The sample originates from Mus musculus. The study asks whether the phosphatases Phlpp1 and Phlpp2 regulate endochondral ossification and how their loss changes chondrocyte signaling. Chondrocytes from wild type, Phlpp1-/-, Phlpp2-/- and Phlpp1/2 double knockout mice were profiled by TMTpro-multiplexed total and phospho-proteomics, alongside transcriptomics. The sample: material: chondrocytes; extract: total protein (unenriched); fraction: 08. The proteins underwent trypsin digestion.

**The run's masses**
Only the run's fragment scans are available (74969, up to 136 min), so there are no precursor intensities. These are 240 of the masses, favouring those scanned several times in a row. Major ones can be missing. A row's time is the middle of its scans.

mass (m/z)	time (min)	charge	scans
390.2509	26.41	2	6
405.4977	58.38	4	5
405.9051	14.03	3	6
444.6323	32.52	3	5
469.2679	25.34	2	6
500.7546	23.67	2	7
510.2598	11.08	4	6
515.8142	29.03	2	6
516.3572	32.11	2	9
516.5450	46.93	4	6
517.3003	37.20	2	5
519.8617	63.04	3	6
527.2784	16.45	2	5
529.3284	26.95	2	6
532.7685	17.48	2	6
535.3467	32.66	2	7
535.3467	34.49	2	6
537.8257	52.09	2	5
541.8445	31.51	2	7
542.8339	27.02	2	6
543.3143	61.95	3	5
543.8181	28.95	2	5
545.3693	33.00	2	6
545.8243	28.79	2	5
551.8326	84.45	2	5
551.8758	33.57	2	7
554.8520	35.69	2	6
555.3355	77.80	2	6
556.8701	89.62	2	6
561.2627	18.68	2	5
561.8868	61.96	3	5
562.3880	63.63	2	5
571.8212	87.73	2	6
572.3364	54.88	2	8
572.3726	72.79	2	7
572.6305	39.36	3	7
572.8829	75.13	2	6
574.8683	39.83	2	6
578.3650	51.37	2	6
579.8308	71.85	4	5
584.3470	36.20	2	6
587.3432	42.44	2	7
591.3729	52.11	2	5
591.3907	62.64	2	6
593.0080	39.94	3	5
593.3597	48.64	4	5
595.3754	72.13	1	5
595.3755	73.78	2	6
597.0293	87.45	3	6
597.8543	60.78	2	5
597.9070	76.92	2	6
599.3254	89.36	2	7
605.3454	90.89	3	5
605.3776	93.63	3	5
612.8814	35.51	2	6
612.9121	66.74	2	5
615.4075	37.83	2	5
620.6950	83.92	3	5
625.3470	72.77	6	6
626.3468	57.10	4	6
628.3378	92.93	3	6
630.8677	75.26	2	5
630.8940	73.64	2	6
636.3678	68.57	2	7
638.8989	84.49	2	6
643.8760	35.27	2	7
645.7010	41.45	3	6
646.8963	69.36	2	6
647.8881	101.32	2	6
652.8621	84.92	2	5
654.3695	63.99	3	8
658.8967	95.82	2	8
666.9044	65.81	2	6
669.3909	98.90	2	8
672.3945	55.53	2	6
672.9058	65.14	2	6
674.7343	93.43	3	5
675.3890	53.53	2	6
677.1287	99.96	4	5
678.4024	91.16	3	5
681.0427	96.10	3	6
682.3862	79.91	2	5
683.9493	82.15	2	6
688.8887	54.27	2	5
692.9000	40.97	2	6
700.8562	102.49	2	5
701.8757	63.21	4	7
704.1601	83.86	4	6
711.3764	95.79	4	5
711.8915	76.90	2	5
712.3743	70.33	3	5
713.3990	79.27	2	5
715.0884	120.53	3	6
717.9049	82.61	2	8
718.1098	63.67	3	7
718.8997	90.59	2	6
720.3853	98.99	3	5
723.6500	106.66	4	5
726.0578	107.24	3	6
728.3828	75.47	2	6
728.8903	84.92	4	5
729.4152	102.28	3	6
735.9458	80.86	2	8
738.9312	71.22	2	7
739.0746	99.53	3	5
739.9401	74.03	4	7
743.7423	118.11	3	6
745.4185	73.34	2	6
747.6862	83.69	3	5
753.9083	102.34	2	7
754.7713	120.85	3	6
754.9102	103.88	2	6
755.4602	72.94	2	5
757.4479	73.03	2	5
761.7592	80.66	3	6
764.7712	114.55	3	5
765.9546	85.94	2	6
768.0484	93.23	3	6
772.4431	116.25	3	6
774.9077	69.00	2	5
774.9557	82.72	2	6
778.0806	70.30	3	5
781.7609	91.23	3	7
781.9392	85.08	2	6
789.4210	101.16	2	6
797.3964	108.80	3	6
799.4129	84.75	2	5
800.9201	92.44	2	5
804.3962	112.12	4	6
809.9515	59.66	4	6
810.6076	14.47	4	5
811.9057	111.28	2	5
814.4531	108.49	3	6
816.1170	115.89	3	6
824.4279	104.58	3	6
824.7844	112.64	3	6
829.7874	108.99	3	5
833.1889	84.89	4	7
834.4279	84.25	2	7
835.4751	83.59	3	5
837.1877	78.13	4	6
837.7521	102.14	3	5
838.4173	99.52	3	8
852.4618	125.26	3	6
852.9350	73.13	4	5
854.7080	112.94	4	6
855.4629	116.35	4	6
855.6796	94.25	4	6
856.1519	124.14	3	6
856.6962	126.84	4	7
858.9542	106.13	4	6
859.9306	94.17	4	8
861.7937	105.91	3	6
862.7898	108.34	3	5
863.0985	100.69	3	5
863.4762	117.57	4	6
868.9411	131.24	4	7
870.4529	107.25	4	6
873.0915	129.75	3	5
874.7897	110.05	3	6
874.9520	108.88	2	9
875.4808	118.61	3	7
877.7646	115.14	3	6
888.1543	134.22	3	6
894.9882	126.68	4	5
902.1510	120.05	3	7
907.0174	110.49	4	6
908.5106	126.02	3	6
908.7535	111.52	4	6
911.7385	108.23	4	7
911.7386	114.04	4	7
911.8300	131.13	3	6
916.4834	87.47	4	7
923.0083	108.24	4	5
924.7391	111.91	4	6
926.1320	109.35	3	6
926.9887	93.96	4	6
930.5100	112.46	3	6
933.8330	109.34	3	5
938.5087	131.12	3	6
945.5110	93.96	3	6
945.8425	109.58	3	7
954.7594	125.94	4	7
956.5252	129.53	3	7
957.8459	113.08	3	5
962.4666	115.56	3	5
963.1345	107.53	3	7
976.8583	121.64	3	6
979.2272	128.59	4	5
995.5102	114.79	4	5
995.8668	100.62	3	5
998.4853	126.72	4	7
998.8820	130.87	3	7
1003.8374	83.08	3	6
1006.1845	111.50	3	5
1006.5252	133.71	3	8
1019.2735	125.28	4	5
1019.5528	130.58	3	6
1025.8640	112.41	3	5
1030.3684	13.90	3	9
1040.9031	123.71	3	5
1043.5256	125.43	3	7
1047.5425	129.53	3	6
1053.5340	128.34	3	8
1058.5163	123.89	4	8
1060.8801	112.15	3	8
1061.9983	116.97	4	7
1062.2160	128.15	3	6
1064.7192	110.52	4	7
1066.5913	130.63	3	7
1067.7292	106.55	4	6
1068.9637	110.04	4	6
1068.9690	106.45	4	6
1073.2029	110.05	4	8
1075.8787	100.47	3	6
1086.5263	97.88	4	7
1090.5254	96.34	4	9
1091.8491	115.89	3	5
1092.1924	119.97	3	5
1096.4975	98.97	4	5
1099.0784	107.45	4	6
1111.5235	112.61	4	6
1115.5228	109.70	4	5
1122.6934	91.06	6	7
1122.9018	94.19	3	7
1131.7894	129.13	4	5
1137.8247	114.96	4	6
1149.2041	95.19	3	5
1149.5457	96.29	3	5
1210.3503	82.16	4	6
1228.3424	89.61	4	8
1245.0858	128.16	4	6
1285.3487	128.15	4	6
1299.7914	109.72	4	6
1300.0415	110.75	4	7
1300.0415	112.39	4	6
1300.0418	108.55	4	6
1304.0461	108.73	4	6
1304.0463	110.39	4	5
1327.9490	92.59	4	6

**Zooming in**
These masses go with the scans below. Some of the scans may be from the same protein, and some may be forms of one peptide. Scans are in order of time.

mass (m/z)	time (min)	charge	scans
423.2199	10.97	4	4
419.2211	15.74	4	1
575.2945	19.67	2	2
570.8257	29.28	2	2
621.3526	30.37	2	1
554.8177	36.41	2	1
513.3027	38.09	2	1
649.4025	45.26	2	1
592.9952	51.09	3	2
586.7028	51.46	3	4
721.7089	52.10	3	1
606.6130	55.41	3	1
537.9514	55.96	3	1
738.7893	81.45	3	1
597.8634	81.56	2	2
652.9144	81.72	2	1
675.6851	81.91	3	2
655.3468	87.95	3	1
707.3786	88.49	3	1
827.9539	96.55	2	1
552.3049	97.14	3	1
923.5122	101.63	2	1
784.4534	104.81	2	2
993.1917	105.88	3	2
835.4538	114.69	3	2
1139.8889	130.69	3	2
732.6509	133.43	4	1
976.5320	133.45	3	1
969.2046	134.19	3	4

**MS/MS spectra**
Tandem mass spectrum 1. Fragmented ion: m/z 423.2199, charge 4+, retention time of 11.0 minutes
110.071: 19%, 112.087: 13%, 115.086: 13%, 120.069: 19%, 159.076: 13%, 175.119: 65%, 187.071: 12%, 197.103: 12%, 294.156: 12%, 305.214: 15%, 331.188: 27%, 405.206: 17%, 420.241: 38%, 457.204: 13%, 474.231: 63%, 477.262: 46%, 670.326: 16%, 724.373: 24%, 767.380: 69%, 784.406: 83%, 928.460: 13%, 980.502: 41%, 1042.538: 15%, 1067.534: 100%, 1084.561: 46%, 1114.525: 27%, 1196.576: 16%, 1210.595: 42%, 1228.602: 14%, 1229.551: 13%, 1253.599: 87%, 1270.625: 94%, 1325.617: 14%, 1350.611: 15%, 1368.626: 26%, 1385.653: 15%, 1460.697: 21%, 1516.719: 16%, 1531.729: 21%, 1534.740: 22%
Best match: (+304.21)-DGESGRPGRP(+15.99)GER (leaning, 70%); or something else (doubtful, 30%)
Assignments: R-NH3 immonium at 112.087, GE-CO internal at 159.076, y1 at 175.119, GE internal at 187.071, whole tag at 305.214, y11^3 at 405.206, b1 at 420.241, y4-NH3 at 457.204, y4 at 474.231, b2 at 477.262, y6-NH3 at 670.326, y7-NH3 at 767.380, y7 at 784.406, y9-NH3 at 980.502, y10-NH3 at 1067.534, y10 at 1084.561, y11-NH3 at 1196.576, y12-NH3 at 1253.599, y12 at 1270.625

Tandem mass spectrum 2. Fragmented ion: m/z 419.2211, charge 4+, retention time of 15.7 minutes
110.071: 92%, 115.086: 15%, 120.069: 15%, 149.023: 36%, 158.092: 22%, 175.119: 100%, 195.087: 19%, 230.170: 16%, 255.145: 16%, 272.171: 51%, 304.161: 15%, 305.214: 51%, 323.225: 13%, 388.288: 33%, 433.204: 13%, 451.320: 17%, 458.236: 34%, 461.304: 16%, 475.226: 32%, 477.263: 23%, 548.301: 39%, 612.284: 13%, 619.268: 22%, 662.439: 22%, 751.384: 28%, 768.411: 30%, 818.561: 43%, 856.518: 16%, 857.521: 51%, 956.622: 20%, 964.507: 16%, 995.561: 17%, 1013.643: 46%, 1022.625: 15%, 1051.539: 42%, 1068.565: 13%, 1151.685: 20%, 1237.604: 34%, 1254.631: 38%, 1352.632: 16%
Best match: (+304.21)-DGESGRPGRPGER (confident, 99%)
Assignments: y1-NH3 at 158.092, y1 at 175.119, y2 at 304.161, whole tag at 305.214, y4 at 458.236, b2 at 477.263, y7-NH3 at 751.384, y7 at 768.411, y9-NH3 at 964.507, y10-NH3 at 1051.539, y10 at 1068.565, y12-NH3 at 1237.604, y12 at 1254.631

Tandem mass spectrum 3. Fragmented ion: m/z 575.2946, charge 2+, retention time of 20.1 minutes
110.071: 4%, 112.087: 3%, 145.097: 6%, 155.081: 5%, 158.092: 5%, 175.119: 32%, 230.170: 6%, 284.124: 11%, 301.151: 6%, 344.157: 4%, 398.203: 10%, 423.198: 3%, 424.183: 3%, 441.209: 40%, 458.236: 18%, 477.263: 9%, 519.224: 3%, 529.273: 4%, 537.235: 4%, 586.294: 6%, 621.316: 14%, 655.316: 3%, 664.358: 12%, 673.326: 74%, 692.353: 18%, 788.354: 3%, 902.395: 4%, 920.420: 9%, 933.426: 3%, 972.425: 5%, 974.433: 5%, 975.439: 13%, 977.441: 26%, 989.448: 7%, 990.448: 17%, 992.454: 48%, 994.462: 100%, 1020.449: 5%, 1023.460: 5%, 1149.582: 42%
Best match: (+304.21)-GDSGAPGER (confident, 99%)
Assignments: R-NH3 immonium at 112.087, y1-NH3 at 158.092, y1 at 175.119, PGE internal at 284.124, y3-NH3 at 344.157, y4-NH3 at 441.209, y4 at 458.236, b2 at 477.263, y5 at 529.273, y6 at 586.294, b4 at 621.316, y7-H2O at 655.316, a5 at 664.358, y7 at 673.326, b5 at 692.353, y8 at 788.354, precursor at 1149.582

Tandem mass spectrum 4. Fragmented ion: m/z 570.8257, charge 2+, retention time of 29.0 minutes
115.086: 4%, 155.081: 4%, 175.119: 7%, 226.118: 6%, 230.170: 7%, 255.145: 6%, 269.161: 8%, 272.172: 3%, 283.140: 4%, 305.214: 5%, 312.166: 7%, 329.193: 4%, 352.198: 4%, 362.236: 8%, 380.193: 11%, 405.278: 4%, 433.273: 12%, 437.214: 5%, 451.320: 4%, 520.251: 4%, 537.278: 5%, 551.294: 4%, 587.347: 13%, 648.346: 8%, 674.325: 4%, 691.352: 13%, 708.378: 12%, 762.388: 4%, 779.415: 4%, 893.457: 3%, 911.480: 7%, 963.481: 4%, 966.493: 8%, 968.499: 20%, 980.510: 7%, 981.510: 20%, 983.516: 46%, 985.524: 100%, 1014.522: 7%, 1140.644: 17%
Best match: (+304.21)-GAPGPQGPR (confident, 99%)
Assignments: y1 at 175.119, APG internal at 226.118, y2-NH3 at 255.145, y2 at 272.172, GPQ internal at 283.140, whole tag at 305.214, y3-NH3 at 312.166, y3 at 329.193, b1 at 362.236, PGPQ internal at 380.193, a2 at 405.278, b2 at 433.273, PGPQG internal at 437.214, y5-NH3 at 537.278, b4 at 587.347, y7-NH3 at 691.352, y7 at 708.378, y8-NH3 at 762.388, y8 at 779.415, precursor at 1140.644

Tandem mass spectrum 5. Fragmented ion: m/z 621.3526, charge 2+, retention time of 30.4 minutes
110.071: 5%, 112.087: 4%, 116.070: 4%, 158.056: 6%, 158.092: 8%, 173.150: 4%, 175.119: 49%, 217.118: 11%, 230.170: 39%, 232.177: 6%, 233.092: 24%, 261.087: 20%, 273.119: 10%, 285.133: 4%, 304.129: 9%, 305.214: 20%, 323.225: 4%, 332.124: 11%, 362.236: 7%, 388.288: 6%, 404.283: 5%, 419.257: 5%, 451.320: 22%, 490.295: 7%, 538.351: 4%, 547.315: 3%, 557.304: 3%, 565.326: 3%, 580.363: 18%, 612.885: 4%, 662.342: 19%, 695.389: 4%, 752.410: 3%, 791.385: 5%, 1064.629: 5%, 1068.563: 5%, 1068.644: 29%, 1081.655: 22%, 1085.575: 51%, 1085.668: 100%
Best match: (+304.21)-GGAGN(+0.98)EK(+304.21) (confident, 99%)
Assignments: whole tag at 305.214, b1 at 362.236, b2 at 419.257, y1 at 451.320, b3 at 490.295, b4 at 547.315, y2 at 580.363, b5 at 662.342, y3 at 695.389, y4 at 752.410, b6 at 791.385

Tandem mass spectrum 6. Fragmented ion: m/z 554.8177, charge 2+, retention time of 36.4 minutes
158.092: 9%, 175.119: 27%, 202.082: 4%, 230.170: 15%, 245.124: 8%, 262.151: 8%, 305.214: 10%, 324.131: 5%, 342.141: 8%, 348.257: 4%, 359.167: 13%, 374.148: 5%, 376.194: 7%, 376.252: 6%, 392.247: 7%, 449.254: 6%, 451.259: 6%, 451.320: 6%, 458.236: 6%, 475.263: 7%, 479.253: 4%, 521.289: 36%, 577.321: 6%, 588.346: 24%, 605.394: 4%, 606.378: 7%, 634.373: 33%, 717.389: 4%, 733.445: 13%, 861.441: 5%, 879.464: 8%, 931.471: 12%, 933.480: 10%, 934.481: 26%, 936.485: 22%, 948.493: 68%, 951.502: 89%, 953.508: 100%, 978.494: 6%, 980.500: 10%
Best match: (+304.21)-SEIVNSR (confident, 99%)
Assignments: y1-NH3 at 158.092, y1 at 175.119, y2-NH3 at 245.124, y2 at 262.151, whole tag at 305.214, y3-NH3 at 359.167, y3 at 376.194, b1 at 392.247, y4-NH3 at 458.236, y4 at 475.263, b2 at 521.289, y5 at 588.346, a3 at 606.378, b3 at 634.373, y6 at 717.389, b4 at 733.445

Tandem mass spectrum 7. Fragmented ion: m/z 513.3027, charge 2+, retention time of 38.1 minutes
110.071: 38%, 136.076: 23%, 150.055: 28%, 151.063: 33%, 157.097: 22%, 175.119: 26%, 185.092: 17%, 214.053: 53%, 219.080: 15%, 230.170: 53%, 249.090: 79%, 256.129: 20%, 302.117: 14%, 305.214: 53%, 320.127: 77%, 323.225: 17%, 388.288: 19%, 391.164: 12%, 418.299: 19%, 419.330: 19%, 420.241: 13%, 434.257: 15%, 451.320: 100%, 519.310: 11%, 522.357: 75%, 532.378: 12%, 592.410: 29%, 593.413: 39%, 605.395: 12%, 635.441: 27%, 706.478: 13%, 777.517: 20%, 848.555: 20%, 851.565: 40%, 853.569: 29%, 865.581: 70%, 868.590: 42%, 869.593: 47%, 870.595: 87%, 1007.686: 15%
Best match: TM(+15.99)AALAK(+304.21) (confident, 99%)
Assignments: b2-CH4SO at 185.092, b2 at 249.090, b3-CH4SO at 256.129, b3-H2O at 302.117, whole tag at 305.214, b3 at 320.127, b4 at 391.164, y1 at 451.320, y2 at 522.357, y3 at 635.441, y4 at 706.478, y5 at 777.517

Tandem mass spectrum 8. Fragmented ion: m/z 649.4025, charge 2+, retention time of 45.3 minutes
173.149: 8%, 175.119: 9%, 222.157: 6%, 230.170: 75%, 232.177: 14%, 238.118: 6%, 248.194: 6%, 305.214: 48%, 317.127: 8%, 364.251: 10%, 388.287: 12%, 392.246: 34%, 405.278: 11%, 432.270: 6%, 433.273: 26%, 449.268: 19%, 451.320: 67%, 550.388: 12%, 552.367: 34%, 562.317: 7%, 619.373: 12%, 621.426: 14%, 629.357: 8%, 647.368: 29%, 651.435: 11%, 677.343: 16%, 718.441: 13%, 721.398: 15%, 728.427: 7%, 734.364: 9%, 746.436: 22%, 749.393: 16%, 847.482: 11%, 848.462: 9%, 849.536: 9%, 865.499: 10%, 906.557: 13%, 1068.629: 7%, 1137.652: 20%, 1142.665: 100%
Best match: (+304.21)-SGPTVTK(+304.21) (confident, 99%)
Assignments: whole tag at 305.214, a1 at 364.251, b1 at 392.246, b2 at 449.268, y1 at 451.320, y2 at 552.367, a4 at 619.373, b4-H2O at 629.357, b4 at 647.368, y3 at 651.435, a5 at 718.441, b5-H2O at 728.427, b5 at 746.436, b6 at 847.482, y5 at 849.536, y6 at 906.557

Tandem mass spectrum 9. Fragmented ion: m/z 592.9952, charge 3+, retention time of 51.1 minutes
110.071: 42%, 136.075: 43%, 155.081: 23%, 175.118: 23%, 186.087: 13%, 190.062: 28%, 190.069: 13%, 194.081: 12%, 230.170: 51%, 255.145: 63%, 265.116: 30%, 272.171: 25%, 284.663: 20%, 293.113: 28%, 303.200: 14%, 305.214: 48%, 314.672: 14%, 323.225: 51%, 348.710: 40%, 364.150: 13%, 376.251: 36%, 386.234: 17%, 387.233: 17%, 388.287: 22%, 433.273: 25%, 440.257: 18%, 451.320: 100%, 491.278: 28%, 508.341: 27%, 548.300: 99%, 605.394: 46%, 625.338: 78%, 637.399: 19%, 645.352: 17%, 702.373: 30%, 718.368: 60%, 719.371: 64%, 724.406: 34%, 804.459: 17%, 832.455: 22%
Best match: (+304.21)-GEPGGAGADGVPGK(+304.21) (fairly confident, 90%)
Assignments: y3^2 at 303.200, whole tag at 305.214, y1 at 451.320, b2 at 491.278, y2 at 508.341, y3 at 605.394, b4 at 645.352, b5 at 702.373

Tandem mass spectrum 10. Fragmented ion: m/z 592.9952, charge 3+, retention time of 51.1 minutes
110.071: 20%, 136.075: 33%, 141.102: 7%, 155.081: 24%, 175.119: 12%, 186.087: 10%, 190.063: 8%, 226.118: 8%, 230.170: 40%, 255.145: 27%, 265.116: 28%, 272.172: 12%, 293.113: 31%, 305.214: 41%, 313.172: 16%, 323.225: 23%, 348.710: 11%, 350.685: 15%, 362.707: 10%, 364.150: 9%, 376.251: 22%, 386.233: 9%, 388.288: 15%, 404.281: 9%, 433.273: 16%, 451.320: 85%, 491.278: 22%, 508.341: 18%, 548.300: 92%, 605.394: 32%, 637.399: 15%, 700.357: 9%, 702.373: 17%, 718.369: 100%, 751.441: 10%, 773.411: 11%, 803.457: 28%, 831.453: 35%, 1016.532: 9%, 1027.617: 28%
The same precursor as scan 9 and at about the same time. The peaks in common include that scan's b2, b5, y1, y2 and y3.
Best match: (+304.21)-GEPGGAGADGVPGK(+304.21) (fairly confident, 90%)
Assignments: whole tag at 305.214, y1 at 451.320, b2 at 491.278, y2 at 508.341, y3 at 605.394, b5 at 702.373, b6 at 773.411

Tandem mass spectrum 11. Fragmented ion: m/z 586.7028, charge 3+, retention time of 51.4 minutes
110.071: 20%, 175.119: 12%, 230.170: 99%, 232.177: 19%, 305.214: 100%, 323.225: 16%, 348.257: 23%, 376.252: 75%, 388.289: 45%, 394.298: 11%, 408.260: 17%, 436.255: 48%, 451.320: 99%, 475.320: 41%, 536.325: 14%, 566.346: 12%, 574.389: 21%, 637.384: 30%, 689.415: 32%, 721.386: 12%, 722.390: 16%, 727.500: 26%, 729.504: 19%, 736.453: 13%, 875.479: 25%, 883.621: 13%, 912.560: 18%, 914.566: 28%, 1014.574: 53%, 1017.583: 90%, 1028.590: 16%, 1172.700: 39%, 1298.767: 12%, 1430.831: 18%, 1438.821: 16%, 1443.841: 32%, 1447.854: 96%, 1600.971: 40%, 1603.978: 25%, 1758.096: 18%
Best match: (+304.21)-AVVDADK(+304.21)K(+304.21) (confident, 99%)
Assignments: whole tag at 305.214, a1 at 348.257, b1 at 376.252, y1 at 451.320, b2 at 475.320, b3 at 574.389, b4 at 689.415, b6 at 875.479, y2 at 883.621, precursor at 1758.096

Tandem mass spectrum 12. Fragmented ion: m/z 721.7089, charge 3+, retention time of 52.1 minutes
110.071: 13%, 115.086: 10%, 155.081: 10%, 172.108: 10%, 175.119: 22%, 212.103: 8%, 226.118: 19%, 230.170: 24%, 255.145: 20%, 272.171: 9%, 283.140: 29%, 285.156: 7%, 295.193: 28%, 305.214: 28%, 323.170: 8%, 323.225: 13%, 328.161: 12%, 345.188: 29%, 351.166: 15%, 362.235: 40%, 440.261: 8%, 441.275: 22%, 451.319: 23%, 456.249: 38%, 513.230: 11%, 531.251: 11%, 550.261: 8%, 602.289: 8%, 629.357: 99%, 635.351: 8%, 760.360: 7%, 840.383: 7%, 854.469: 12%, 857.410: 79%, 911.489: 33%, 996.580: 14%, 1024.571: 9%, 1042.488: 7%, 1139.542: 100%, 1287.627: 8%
Best match: (+304.21)-GPP(+15.99)GPQGLPGQPGTAGEP(+15.99)GR (leaning, 70%); or something else (doubtful, 30%)
Assignments: GP internal at 155.081, y1 at 175.119, PQ internal at 226.118, GPQ internal at 283.140, whole tag at 305.214, y3-NH3 at 328.161, y3 at 345.188, b1 at 362.235, b2-H2O at 441.275, y11-NH3^2 at 513.230, y5 at 531.251, PP(+15.99)GPQG internal at 550.261, y6 at 602.289, b4 at 629.357, y8 at 760.360, y9-NH3 at 840.383, b6 at 854.469, y9 at 857.410, b7 at 911.489, a8 at 996.580, b8 at 1024.571, y11 at 1042.488, y12 at 1139.542

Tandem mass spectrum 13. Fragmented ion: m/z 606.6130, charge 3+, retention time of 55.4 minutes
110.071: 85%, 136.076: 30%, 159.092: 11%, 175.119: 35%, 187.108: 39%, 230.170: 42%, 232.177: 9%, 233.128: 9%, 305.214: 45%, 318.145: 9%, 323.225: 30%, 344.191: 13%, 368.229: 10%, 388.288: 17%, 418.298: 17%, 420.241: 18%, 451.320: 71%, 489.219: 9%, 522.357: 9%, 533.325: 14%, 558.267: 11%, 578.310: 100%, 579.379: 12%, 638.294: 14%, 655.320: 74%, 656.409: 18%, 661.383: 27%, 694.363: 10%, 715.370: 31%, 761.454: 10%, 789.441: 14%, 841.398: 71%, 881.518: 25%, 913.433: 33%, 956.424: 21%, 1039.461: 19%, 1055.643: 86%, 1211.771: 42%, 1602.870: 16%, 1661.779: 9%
Best match: (+304.21)-SADHM(+15.99)DWPYGYR (confident, 99%)
Assignments: H immonium at 110.071, Y immonium at 136.076, W immonium at 159.092, y1 at 175.119, whole tag at 305.214, PYG internal at 318.145, b6^2 at 489.219, y4 at 558.267, b3 at 578.310, y5-NH3 at 638.294, y5 at 655.320, b4 at 715.370, y6 at 841.398, b6-CH4SO at 913.433, y7 at 956.424, y8-CH4SO at 1039.461

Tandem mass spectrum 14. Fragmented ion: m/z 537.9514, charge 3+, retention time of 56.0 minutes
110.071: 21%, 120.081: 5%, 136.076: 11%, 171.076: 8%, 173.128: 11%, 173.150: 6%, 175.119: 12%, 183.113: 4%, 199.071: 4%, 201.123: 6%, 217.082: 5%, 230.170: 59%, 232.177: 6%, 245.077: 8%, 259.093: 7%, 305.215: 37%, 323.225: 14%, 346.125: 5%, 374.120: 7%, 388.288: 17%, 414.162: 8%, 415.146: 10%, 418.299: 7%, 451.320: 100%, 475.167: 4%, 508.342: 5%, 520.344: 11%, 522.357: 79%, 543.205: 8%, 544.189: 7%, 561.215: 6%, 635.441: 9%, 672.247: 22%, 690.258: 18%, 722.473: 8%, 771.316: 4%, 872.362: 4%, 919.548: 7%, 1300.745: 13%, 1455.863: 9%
Best match: QSTDEEVTSLAK(+304.21) (confident, 99%)
Assignments: VT-CO internal at 173.128, VT-H2O internal at 183.113, b2-NH3 at 199.071, VT internal at 201.123, TD internal at 217.082, DE internal at 245.077, EE internal at 259.093, whole tag at 305.215, TDE internal at 346.125, DEE internal at 374.120, b4-H2O at 414.162, b4-NH3 at 415.146, y1 at 451.320, TDEE internal at 475.167, y2 at 522.357, b5-H2O at 543.205, b5-NH3 at 544.189, b5 at 561.215, y3 at 635.441, b6-H2O at 672.247, b6 at 690.258, y4 at 722.473, b7-H2O at 771.316, b8-H2O at 872.362

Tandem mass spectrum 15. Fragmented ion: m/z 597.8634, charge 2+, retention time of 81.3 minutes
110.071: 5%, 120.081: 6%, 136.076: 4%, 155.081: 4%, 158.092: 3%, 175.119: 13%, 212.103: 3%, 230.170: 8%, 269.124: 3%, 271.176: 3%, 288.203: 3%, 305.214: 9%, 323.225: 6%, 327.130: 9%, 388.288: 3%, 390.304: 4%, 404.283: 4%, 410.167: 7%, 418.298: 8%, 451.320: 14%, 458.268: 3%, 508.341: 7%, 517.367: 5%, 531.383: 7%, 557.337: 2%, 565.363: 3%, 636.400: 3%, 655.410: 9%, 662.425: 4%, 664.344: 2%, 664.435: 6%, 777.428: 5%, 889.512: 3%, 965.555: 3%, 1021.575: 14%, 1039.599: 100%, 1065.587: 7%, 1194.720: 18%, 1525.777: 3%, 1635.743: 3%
Best match: (+304.21)-ILMGSTLR (confident, 99%)
Assignments: y1-NH3 at 158.092, y1 at 175.119, y2-NH3 at 271.176, y2 at 288.203, whole tag at 305.214, a1 at 390.304, b1 at 418.298, y4-H2O at 458.268, b2 at 531.383, b3 at 662.425, y6 at 664.344, y7 at 777.428, b6-H2O at 889.512, precursor at 1194.720

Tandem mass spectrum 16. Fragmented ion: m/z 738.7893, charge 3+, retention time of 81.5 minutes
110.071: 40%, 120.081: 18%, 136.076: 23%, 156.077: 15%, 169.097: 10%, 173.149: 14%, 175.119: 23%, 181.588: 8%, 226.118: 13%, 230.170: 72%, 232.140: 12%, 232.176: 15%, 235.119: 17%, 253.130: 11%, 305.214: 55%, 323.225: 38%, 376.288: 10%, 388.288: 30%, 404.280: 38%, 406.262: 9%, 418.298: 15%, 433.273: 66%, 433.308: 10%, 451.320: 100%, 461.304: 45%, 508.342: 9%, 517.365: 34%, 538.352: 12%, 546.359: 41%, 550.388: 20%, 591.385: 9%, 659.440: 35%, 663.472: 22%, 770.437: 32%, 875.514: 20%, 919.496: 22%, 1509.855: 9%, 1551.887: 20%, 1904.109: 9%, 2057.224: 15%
Best match: (+304.21)-QIITDK(+304.21)EDLVK(+304.21) (fairly confident, 95%)
Assignments: whole tag at 305.214, b1 at 433.273, y1-H2O at 433.308, y1 at 451.320, b2 at 546.359, y2 at 550.388, b3 at 659.440, y3 at 663.472, b5 at 875.514, b8 at 1551.887

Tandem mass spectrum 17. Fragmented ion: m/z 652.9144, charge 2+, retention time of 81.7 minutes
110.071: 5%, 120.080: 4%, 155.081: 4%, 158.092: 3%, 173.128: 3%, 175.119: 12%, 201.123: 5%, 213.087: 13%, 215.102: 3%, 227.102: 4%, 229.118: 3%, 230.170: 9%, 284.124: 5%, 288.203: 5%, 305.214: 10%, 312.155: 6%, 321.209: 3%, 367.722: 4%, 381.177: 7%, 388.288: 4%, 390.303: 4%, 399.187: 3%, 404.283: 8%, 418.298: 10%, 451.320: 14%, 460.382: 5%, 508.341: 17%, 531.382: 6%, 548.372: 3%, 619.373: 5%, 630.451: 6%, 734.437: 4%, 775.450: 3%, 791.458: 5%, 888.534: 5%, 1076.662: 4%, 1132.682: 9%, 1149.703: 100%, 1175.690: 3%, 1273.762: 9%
Best match: (+304.21)-LLVATSVAAR (tentative, 55%); or something else (tentative, 45%)
Assignments: y1-NH3 at 158.092, y1 at 175.119, whole tag at 305.214, a1 at 390.303, b1 at 418.298, b2 at 531.382, b3 at 630.451

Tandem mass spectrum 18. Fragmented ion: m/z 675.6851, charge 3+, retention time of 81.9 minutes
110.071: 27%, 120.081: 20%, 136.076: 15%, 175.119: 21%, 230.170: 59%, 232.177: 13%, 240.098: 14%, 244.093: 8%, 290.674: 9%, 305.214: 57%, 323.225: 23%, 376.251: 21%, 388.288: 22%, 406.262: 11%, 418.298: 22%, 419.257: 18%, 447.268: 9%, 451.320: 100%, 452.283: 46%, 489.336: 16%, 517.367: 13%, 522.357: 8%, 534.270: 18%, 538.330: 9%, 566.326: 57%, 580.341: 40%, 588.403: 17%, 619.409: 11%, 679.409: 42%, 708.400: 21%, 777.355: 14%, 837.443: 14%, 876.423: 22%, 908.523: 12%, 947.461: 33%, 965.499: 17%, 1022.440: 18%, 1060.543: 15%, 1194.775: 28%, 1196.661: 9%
Best match: (+304.21)-FQQEQLAVQDEMVR (confident, 99%)
Assignments: F immonium at 120.081, y1 at 175.119, whole tag at 305.214, b1 at 452.283, y4 at 534.270, b2 at 580.341, b3 at 708.400, y6 at 777.355, b4 at 837.443, y7 at 876.423, y8 at 947.461, b5 at 965.499, y9 at 1060.543

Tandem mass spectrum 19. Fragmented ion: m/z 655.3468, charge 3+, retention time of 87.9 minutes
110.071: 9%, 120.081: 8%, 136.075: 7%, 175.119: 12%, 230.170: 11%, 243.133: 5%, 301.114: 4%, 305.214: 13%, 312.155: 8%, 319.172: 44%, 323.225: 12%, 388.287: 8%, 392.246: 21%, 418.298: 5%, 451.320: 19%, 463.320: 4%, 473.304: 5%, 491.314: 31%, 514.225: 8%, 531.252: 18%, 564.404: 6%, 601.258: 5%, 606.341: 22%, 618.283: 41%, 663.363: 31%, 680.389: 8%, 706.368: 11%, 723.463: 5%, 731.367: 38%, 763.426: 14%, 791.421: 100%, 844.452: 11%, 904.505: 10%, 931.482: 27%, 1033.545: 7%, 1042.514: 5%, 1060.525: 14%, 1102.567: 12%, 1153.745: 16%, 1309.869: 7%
Best match: (+304.21)-SVN(+0.98)GQIESLISPDGSR (confident, 99%)
Assignments: y1 at 175.119, IE internal at 243.133, N(+0.98)GQ internal at 301.114, whole tag at 305.214, y3 at 319.172, b1 at 392.246, a2 at 463.320, b2-H2O at 473.304, b2 at 491.314, y5-NH3 at 514.225, y5 at 531.252, y6-NH3 at 601.258, b3 at 606.341, y6 at 618.283, b4 at 663.363, y7 at 731.367, a5 at 763.426, b5 at 791.421, y8 at 844.452, b6 at 904.505, y9 at 931.482, b7 at 1033.545, y10-H2O at 1042.514, y10 at 1060.525, b8-H2O at 1102.567

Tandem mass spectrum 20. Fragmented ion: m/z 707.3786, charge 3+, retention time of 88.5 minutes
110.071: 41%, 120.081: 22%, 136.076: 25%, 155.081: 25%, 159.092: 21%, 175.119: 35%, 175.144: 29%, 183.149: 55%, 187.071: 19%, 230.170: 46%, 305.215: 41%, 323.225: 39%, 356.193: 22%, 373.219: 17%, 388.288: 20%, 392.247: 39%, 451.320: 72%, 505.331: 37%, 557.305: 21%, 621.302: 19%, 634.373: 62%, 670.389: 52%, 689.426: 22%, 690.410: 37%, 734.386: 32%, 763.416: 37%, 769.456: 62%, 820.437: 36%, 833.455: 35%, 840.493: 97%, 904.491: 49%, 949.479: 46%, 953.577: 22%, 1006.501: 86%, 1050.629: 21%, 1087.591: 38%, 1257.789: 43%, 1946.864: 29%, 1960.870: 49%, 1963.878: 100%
Best match: (+304.21)-SLEEGEGPIAVIM(+15.99)TPTR (confident, 99%)
Assignments: y1 at 175.119, whole tag at 305.215, y3-NH3 at 356.193, y3 at 373.219, b1 at 392.247, b2 at 505.331, y5-CH4SO at 557.305, y5 at 621.302, b3 at 634.373, y6-CH4SO at 670.389, y6 at 734.386, b4 at 763.416, y7-CH4SO at 769.456, b5 at 820.437, y7 at 833.455, y8-CH4SO at 840.493, y8 at 904.491, b6 at 949.479, y9-CH4SO at 953.577, b7 at 1006.501, y10-CH4SO at 1050.629

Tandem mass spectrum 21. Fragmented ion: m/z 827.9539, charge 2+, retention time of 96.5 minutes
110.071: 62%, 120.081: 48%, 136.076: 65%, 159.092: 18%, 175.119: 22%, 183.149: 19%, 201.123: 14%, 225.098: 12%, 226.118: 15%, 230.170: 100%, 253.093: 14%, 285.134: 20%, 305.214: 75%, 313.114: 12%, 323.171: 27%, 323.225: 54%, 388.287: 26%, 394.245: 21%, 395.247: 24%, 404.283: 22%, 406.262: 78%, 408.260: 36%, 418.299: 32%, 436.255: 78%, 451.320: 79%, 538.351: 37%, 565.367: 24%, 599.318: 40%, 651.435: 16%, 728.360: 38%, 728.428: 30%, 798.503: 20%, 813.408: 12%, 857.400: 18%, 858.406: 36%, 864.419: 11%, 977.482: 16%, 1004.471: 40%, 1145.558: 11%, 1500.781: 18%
Best match: (+304.21)-MYEEFLSK(+304.21) (confident, 99%)
Assignments: F immonium at 120.081, Y immonium at 136.076, whole tag at 305.214, a1 at 408.260, b1 at 436.255, y1 at 451.320, y2 at 538.351, b2 at 599.318, y3 at 651.435, b3 at 728.360, y4 at 798.503, b4 at 857.400, b5 at 1004.471

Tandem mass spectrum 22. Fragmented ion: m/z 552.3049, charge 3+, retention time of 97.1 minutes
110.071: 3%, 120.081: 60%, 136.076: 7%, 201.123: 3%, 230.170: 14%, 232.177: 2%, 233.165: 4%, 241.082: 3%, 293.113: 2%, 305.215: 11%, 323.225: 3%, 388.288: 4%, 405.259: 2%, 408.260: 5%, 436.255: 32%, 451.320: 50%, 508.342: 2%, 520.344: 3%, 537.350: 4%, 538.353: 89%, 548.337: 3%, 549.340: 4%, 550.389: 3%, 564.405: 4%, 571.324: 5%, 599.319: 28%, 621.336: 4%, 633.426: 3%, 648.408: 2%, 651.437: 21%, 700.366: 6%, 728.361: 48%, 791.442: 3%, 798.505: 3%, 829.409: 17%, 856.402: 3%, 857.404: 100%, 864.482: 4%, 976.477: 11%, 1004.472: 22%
Same neutral mass as scan 21, at another charge. Shared peaks include that scan's b2, b3, b4, b5, y1, y2, y3 and y4.
Best match: (+304.21)-MYEEFLSK(+304.21) (confident, 99%)
Assignments: F immonium at 120.081, Y immonium at 136.076, LS internal at 201.123, YE internal at 293.113, whole tag at 305.215, a1 at 408.260, b1 at 436.255, y1 at 451.320, y2-H2O at 520.344, y2 at 538.353, a2 at 571.324, b2 at 599.319, y3-H2O at 633.426, y3 at 651.437, a3 at 700.366, b3 at 728.361, y4 at 798.505, a4 at 829.409, b4 at 857.404, a5 at 976.477, b5 at 1004.472

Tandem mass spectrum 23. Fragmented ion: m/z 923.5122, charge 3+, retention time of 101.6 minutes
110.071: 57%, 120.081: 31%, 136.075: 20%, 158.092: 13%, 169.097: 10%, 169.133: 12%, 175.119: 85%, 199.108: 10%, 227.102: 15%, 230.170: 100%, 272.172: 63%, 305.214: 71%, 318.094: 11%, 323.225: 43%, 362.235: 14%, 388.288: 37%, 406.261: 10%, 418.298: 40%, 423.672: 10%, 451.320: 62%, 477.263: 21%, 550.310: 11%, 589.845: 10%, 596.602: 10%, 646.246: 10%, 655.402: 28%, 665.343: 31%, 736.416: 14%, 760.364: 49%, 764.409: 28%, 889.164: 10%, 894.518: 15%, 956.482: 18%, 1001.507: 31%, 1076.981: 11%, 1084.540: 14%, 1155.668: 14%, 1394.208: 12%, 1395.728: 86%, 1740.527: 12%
Best match: (+304.21)-GDTSVLK(+304.21)PTLM(+15.99)AAVPEIMDR (fairly confident, 90%)
Assignments: y1-NH3 at 158.092, y1 at 175.119, whole tag at 305.214, b1 at 362.235, b2 at 477.263, a3 at 550.310, b7^2 at 655.402, b4 at 665.343, a5 at 736.416, y6 at 760.364, b5 at 764.409, y9 at 1001.507, y10-CH4SO at 1084.540, y13-CH4SO at 1395.728

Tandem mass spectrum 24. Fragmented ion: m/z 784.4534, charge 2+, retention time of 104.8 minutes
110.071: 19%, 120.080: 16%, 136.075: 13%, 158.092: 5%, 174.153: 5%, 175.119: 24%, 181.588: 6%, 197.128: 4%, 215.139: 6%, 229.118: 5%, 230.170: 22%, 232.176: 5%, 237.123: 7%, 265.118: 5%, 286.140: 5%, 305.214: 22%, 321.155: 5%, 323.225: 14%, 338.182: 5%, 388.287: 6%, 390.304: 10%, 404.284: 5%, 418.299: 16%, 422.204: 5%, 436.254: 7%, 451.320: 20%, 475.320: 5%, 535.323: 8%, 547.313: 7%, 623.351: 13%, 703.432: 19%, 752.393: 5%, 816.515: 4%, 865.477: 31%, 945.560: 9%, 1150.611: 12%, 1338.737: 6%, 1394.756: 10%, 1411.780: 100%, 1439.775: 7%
Best match: (+304.21)-LGLDIEIATYR (confident, 99%)
Assignments: Y immonium at 136.075, y1-NH3 at 158.092, y1 at 175.119, GLD internal at 286.140, whole tag at 305.214, y2-NH3 at 321.155, y2 at 338.182, a1 at 390.304, b1 at 418.299, y3-NH3 at 422.204, b2 at 475.320, y5 at 623.351, b4 at 703.432, y6 at 752.393, b5 at 816.515, y7 at 865.477, b6 at 945.560, y10 at 1150.611

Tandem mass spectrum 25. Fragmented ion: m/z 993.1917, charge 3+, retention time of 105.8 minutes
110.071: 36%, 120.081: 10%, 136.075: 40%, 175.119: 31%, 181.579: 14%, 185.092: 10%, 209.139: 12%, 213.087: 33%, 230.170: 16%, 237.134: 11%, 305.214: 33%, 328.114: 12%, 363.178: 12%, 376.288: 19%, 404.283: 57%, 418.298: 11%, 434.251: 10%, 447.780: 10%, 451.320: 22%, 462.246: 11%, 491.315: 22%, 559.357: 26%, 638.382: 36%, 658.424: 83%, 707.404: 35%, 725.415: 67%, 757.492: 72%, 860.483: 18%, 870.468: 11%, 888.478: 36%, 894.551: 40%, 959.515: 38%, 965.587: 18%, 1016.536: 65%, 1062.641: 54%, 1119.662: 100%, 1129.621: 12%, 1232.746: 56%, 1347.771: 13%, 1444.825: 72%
Best match: (+304.21)-VSFSYAGLSSDDPDLGPAHVVTVIAR (confident, 99%)
Assignments: H immonium at 110.071, F immonium at 120.081, Y immonium at 136.075, y1 at 175.119, DP-CO internal at 185.092, HV-CO internal at 209.139, DP internal at 213.087, HV internal at 237.134, whole tag at 305.214, DDP internal at 328.114, GPAH internal at 363.178, a1 at 376.288, b1 at 404.283, y8^2 at 447.780, b2 at 491.315, y5 at 559.357, b3 at 638.382, y6 at 658.424, b4-H2O at 707.404, b4 at 725.415, y7 at 757.492, a5 at 860.483, b5-H2O at 870.468, b5 at 888.478, y8 at 894.551, b6 at 959.515, y9 at 965.587, b7 at 1016.536, y10 at 1062.641, y11 at 1119.662, b8 at 1129.621, y12 at 1232.746, y13 at 1347.771, y14 at 1444.825

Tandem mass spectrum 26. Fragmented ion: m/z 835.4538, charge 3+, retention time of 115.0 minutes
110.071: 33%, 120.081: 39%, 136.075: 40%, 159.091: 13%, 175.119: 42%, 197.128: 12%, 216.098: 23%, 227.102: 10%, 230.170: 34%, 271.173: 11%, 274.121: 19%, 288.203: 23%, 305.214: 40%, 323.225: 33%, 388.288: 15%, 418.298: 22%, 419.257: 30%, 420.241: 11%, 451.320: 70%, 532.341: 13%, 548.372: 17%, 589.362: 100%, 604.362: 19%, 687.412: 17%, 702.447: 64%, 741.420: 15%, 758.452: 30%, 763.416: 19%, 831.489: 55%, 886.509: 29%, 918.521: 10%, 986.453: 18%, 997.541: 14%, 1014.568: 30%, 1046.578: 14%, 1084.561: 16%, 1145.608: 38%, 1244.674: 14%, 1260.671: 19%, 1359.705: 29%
Best match: (+304.21)-NLGIESQVDVMQQATNAILR (confident, 99%)
Assignments: y1 at 175.119, SQ internal at 216.098, y2-NH3 at 271.173, y2 at 288.203, whole tag at 305.214, b1 at 419.257, b2 at 532.341, b3 at 589.362, y6 at 687.412, b4 at 702.447, y7-NH3 at 741.420, y7 at 758.452, b5 at 831.489, y8 at 886.509, b6 at 918.521, y9-NH3 at 997.541, y9 at 1014.568, b7 at 1046.578, y10 at 1145.608, y11 at 1244.674, b9 at 1260.671, y12 at 1359.705

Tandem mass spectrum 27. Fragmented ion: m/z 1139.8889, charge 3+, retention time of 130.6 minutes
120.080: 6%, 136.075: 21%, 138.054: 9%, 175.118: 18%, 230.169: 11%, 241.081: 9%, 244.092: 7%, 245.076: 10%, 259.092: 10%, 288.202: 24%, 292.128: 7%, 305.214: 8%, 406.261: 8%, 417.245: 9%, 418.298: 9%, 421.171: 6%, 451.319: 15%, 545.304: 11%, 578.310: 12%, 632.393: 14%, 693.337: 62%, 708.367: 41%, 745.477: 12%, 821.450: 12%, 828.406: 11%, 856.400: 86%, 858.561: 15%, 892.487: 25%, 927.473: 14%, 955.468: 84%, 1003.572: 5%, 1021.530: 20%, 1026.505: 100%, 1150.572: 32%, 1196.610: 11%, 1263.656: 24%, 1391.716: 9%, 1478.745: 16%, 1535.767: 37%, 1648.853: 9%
Best match: (+304.21)-TGDDYVAIGADEEELGSQIEEAIYQEIR (confident, 99%)
Assignments: Y immonium at 136.075, y1 at 175.118, EE-H2O internal at 241.081, GAD internal at 244.092, DE internal at 245.076, EE internal at 259.092, y2 at 288.202, YQ internal at 292.128, whole tag at 305.214, b1 at 406.261, y3 at 417.245, YQE internal at 421.171, y4 at 545.304, b3 at 578.310, b4 at 693.337, y5 at 708.367, y6 at 821.450, a5 at 828.406, b5 at 856.400, y7 at 892.487, a6 at 927.473, b6 at 955.468, y8 at 1021.530, b7 at 1026.505, y9 at 1150.572, b9 at 1196.610, y10 at 1263.656, y11 at 1391.716, y12 at 1478.745, y13 at 1535.767, y14 at 1648.853

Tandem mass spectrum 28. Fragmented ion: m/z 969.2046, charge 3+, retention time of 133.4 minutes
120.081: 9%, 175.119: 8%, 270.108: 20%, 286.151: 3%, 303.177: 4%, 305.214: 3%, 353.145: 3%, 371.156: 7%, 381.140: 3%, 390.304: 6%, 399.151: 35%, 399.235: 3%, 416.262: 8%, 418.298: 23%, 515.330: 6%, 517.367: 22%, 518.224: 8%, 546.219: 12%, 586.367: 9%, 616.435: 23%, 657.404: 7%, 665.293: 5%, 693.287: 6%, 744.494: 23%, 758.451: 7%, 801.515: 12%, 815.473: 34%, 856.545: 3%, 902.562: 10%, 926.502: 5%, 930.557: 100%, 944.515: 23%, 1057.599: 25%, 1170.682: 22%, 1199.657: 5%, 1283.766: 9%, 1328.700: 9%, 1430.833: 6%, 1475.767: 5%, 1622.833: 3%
Best match: (+304.21)-IVVQGEPGDEFFIILEGTAAVLQR (confident, 99%)
Assignments: F immonium at 120.081, y1 at 175.119, PGD internal at 270.108, y2-NH3 at 286.151, y2 at 303.177, whole tag at 305.214, a1 at 390.304, EPGD internal at 399.151, y3-NH3 at 399.235, y3 at 416.262, b1 at 418.298, y4 at 515.330, b2 at 517.367, PGDEF internal at 546.219, y5 at 586.367, b3 at 616.435, y6 at 657.404, PGDEFF internal at 693.287, b4 at 744.494, y7 at 758.451, b5 at 801.515, y8 at 815.473, a6 at 902.562, y9-H2O at 926.502, b6 at 930.557, y9 at 944.515, y10 at 1057.599, y11 at 1170.682, b9 at 1199.657, y12 at 1283.766, b10 at 1328.700, y13 at 1430.833, b11 at 1475.767, b12 at 1622.833

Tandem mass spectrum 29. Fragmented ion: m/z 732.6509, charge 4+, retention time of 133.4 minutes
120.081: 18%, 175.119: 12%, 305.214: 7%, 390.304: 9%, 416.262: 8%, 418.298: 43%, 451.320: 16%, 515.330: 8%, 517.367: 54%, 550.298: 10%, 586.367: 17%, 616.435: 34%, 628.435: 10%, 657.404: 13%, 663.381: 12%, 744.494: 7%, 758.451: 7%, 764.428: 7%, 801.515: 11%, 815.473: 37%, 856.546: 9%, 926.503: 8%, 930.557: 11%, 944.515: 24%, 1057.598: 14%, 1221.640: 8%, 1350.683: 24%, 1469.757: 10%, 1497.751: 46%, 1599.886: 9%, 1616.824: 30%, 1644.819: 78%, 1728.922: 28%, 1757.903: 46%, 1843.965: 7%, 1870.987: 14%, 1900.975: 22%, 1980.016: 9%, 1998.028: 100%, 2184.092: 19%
Against scan 28, the neutral mass is about 21.98 Da heavier. The peaks in common include scan 28's y3, y4, y5, y6, y7, y8, y9 and y10. Shifted by that mass: scan 28's b10 to 1350.683, b11 to 1497.751, b12 to 1644.819.
Best match: (+304.21)-IVVQGEPGDEFFIILEGTAAVLQR and a sodium ion in place of a proton (+21.982 Da), position not fixed by the fragments (fairly confident, 90%)
Assignments: F immonium at 120.081, y1 at 175.119, whole tag at 305.214, a1 at 390.304, y3 at 416.262, b1 at 418.298, y4 at 515.330, b2 at 517.367, y5 at 586.367, b3 at 616.435, y6 at 657.404, b4 at 744.494, y7 at 758.451, b5 at 801.515, y8 at 815.473, y9-H2O at 926.503, b6 at 930.557, y9 at 944.515, y10 at 1057.598, b10 at 1350.683, a11 at 1469.757, b11 at 1497.751, a12 at 1616.824, b12 at 1644.819, y15 at 1728.922, b13 at 1757.903, y16 at 1843.965, b14 at 1870.987, y17 at 1900.975, y18-H2O at 1980.016, y18 at 1998.028, y20 at 2184.092

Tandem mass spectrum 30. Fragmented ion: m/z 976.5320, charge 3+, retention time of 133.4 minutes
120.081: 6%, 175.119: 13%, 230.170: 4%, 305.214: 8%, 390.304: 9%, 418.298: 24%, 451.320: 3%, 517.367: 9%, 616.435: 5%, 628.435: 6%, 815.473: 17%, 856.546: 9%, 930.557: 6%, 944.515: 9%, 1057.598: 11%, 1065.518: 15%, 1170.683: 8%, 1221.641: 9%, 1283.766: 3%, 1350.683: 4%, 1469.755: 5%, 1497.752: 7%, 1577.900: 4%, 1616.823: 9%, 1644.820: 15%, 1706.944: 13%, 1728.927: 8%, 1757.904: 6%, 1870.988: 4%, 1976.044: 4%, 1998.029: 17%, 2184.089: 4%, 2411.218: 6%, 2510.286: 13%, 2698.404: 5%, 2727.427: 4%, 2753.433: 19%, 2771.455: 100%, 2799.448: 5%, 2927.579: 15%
Same neutral mass as scan 29, at another charge and at about the same time. A modification may sit on another residue here, which would move the fragments between the two sites. Shared peaks include that scan's b13, b14, y1, y8, y9, y10, y18 and y20.
Best match: (+304.21)-IVVQGEPGDEFFIILEGTAAVLQR and a sodium ion in place of a proton (+21.982 Da), position not fixed by the fragments (fairly confident, 90%)
Assignments: F immonium at 120.081, y1 at 175.119, whole tag at 305.214, a1 at 390.304, b1 at 418.298, b2 at 517.367, b3 at 616.435, y8 at 815.473, b6 at 930.557, y9 at 944.515, y10 at 1057.598, y11 at 1170.683, b9 at 1221.641, y12 at 1283.766, b10 at 1350.683, a11 at 1469.755, b11 at 1497.752, y14 at 1577.900, a12 at 1616.823, b12 at 1644.820, y15 at 1706.944, b13 at 1757.904, b14 at 1870.988, y18 at 1998.029, y20 at 2184.089, y22 at 2411.218, y23 at 2510.286, precursor at 2927.579

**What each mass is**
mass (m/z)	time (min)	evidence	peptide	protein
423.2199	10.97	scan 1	(+304.21)-DGESGRPGRP(+15.99)GER (uncertain)	Col3a1, if the peptide is right
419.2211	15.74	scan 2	(+304.21)-DGESGRPGRPGER	Col3a1
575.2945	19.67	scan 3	(+304.21)-GDSGAPGER	Col3a1
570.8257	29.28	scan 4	(+304.21)-GAPGPQGPR	Col3a1
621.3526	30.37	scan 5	(+304.21)-GGAGN(+0.98)EK(+304.21)	Ddx46
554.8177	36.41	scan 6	(+304.21)-SEIVNSR	Tmem43
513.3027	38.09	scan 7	TM(+15.99)AALAK(+304.21)	Prkar1a
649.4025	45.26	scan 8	(+304.21)-SGPTVTK(+304.21)	Ddx46
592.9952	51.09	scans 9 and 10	(+304.21)-GEPGGAGADGVPGK(+304.21)	Col3a1
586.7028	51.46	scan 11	(+304.21)-AVVDADK(+304.21)K(+304.21)	Ddx46
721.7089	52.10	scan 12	(+304.21)-GPP(+15.99)GPQGLPGQPGTAGEP(+15.99)GR (uncertain)	Col3a1, if the peptide is right
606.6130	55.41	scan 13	(+304.21)-SADHM(+15.99)DWPYGYR	Loxl4
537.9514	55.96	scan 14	QSTDEEVTSLAK(+304.21)	Tcea1
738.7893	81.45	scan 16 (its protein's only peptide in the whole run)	(+304.21)-QIITDK(+304.21)EDLVK(+304.21)	Vps37a (rests on one peptide)
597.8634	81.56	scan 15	(+304.21)-ILMGSTLR	Prkar1a (or a close relative)
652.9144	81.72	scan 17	(+304.21)-LLVATSVAAR (uncertain)	Ddx46, if the peptide is right
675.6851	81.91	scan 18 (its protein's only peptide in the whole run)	(+304.21)-FQQEQLAVQDEMVR	Chchd6 (rests on one peptide)
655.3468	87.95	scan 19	(+304.21)-SVN(+0.98)GQIESLISPDGSR	Col3a1
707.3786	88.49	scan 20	(+304.21)-SLEEGEGPIAVIM(+15.99)TPTR	Ddx46
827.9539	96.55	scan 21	(+304.21)-MYEEFLSK(+304.21)	Prkar1a (or a close relative)
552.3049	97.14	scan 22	(+304.21)-MYEEFLSK(+304.21)	Prkar1a (or a close relative)
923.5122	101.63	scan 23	(+304.21)-GDTSVLK(+304.21)PTLM(+15.99)AAVPEIMDR	Acsl3
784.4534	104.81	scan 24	(+304.21)-LGLDIEIATYR	-
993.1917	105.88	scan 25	(+304.21)-VSFSYAGLSSDDPDLGPAHVVTVIAR	Tmem43
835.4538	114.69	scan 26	(+304.21)-NLGIESQVDVMQQATNAILR	Ddx46
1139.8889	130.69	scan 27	(+304.21)-TGDDYVAIGADEEELGSQIEEAIYQEIR	Tcea1
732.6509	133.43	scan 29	(+304.21)-IVVQGEPGDEFFIILEGTAAVLQR and a sodium ion in place of a proton (+21.982 Da), position not fixed by the fragments	Prkar1a
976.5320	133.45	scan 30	(+304.21)-IVVQGEPGDEFFIILEGTAAVLQR plus a sodium ion in place of a proton (+21.982 Da), site not determined	Prkar1a
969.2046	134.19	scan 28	(+304.21)-IVVQGEPGDEFFIILEGTAAVLQR	Prkar1a

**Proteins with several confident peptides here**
- Scans 2, 3, 4, 9, 10 and 19: 5 peptides of Collagen alpha-1(III) chain (Col3a1, P08121). These scans cover residues 229-241, 674-682, 743-756, 1082-1090 and 1238-1253 of its 1464 residues. Scans 1 and 12 may belong here too.
- Scans 5, 8, 11, 20 and 26: 5 peptides of Probable ATP-dependent RNA helicase DDX46 (Ddx46, Q569Z5). These scans cover residues 249-255, 257-263, 273-280, 439-455 and 864-883 of its 1032 residues. Scan 17 may belong here too.
- Scans 6 and 25: 2 peptides of Transmembrane protein 43 (Tmem43, Q9DBS1). These scans cover residues 153-159 and 241-266 of its 400 residues.
- Scans 7, 15, 21, 22, 28, 29 and 30: 4 peptides of cAMP-dependent protein kinase type I-alpha regulatory subunit (Prkar1a, Q9DBC7). These scans cover residues 124-130, 234-241, 245-252 and 282-305 of its 381 residues. 2 of the peptides could also come from a close relative.
- Scans 14 and 27: 2 peptides of Transcription elongation factor A protein 1 (Tcea1, P10711). These scans cover residues 56-67 and 154-181 of its 301 residues.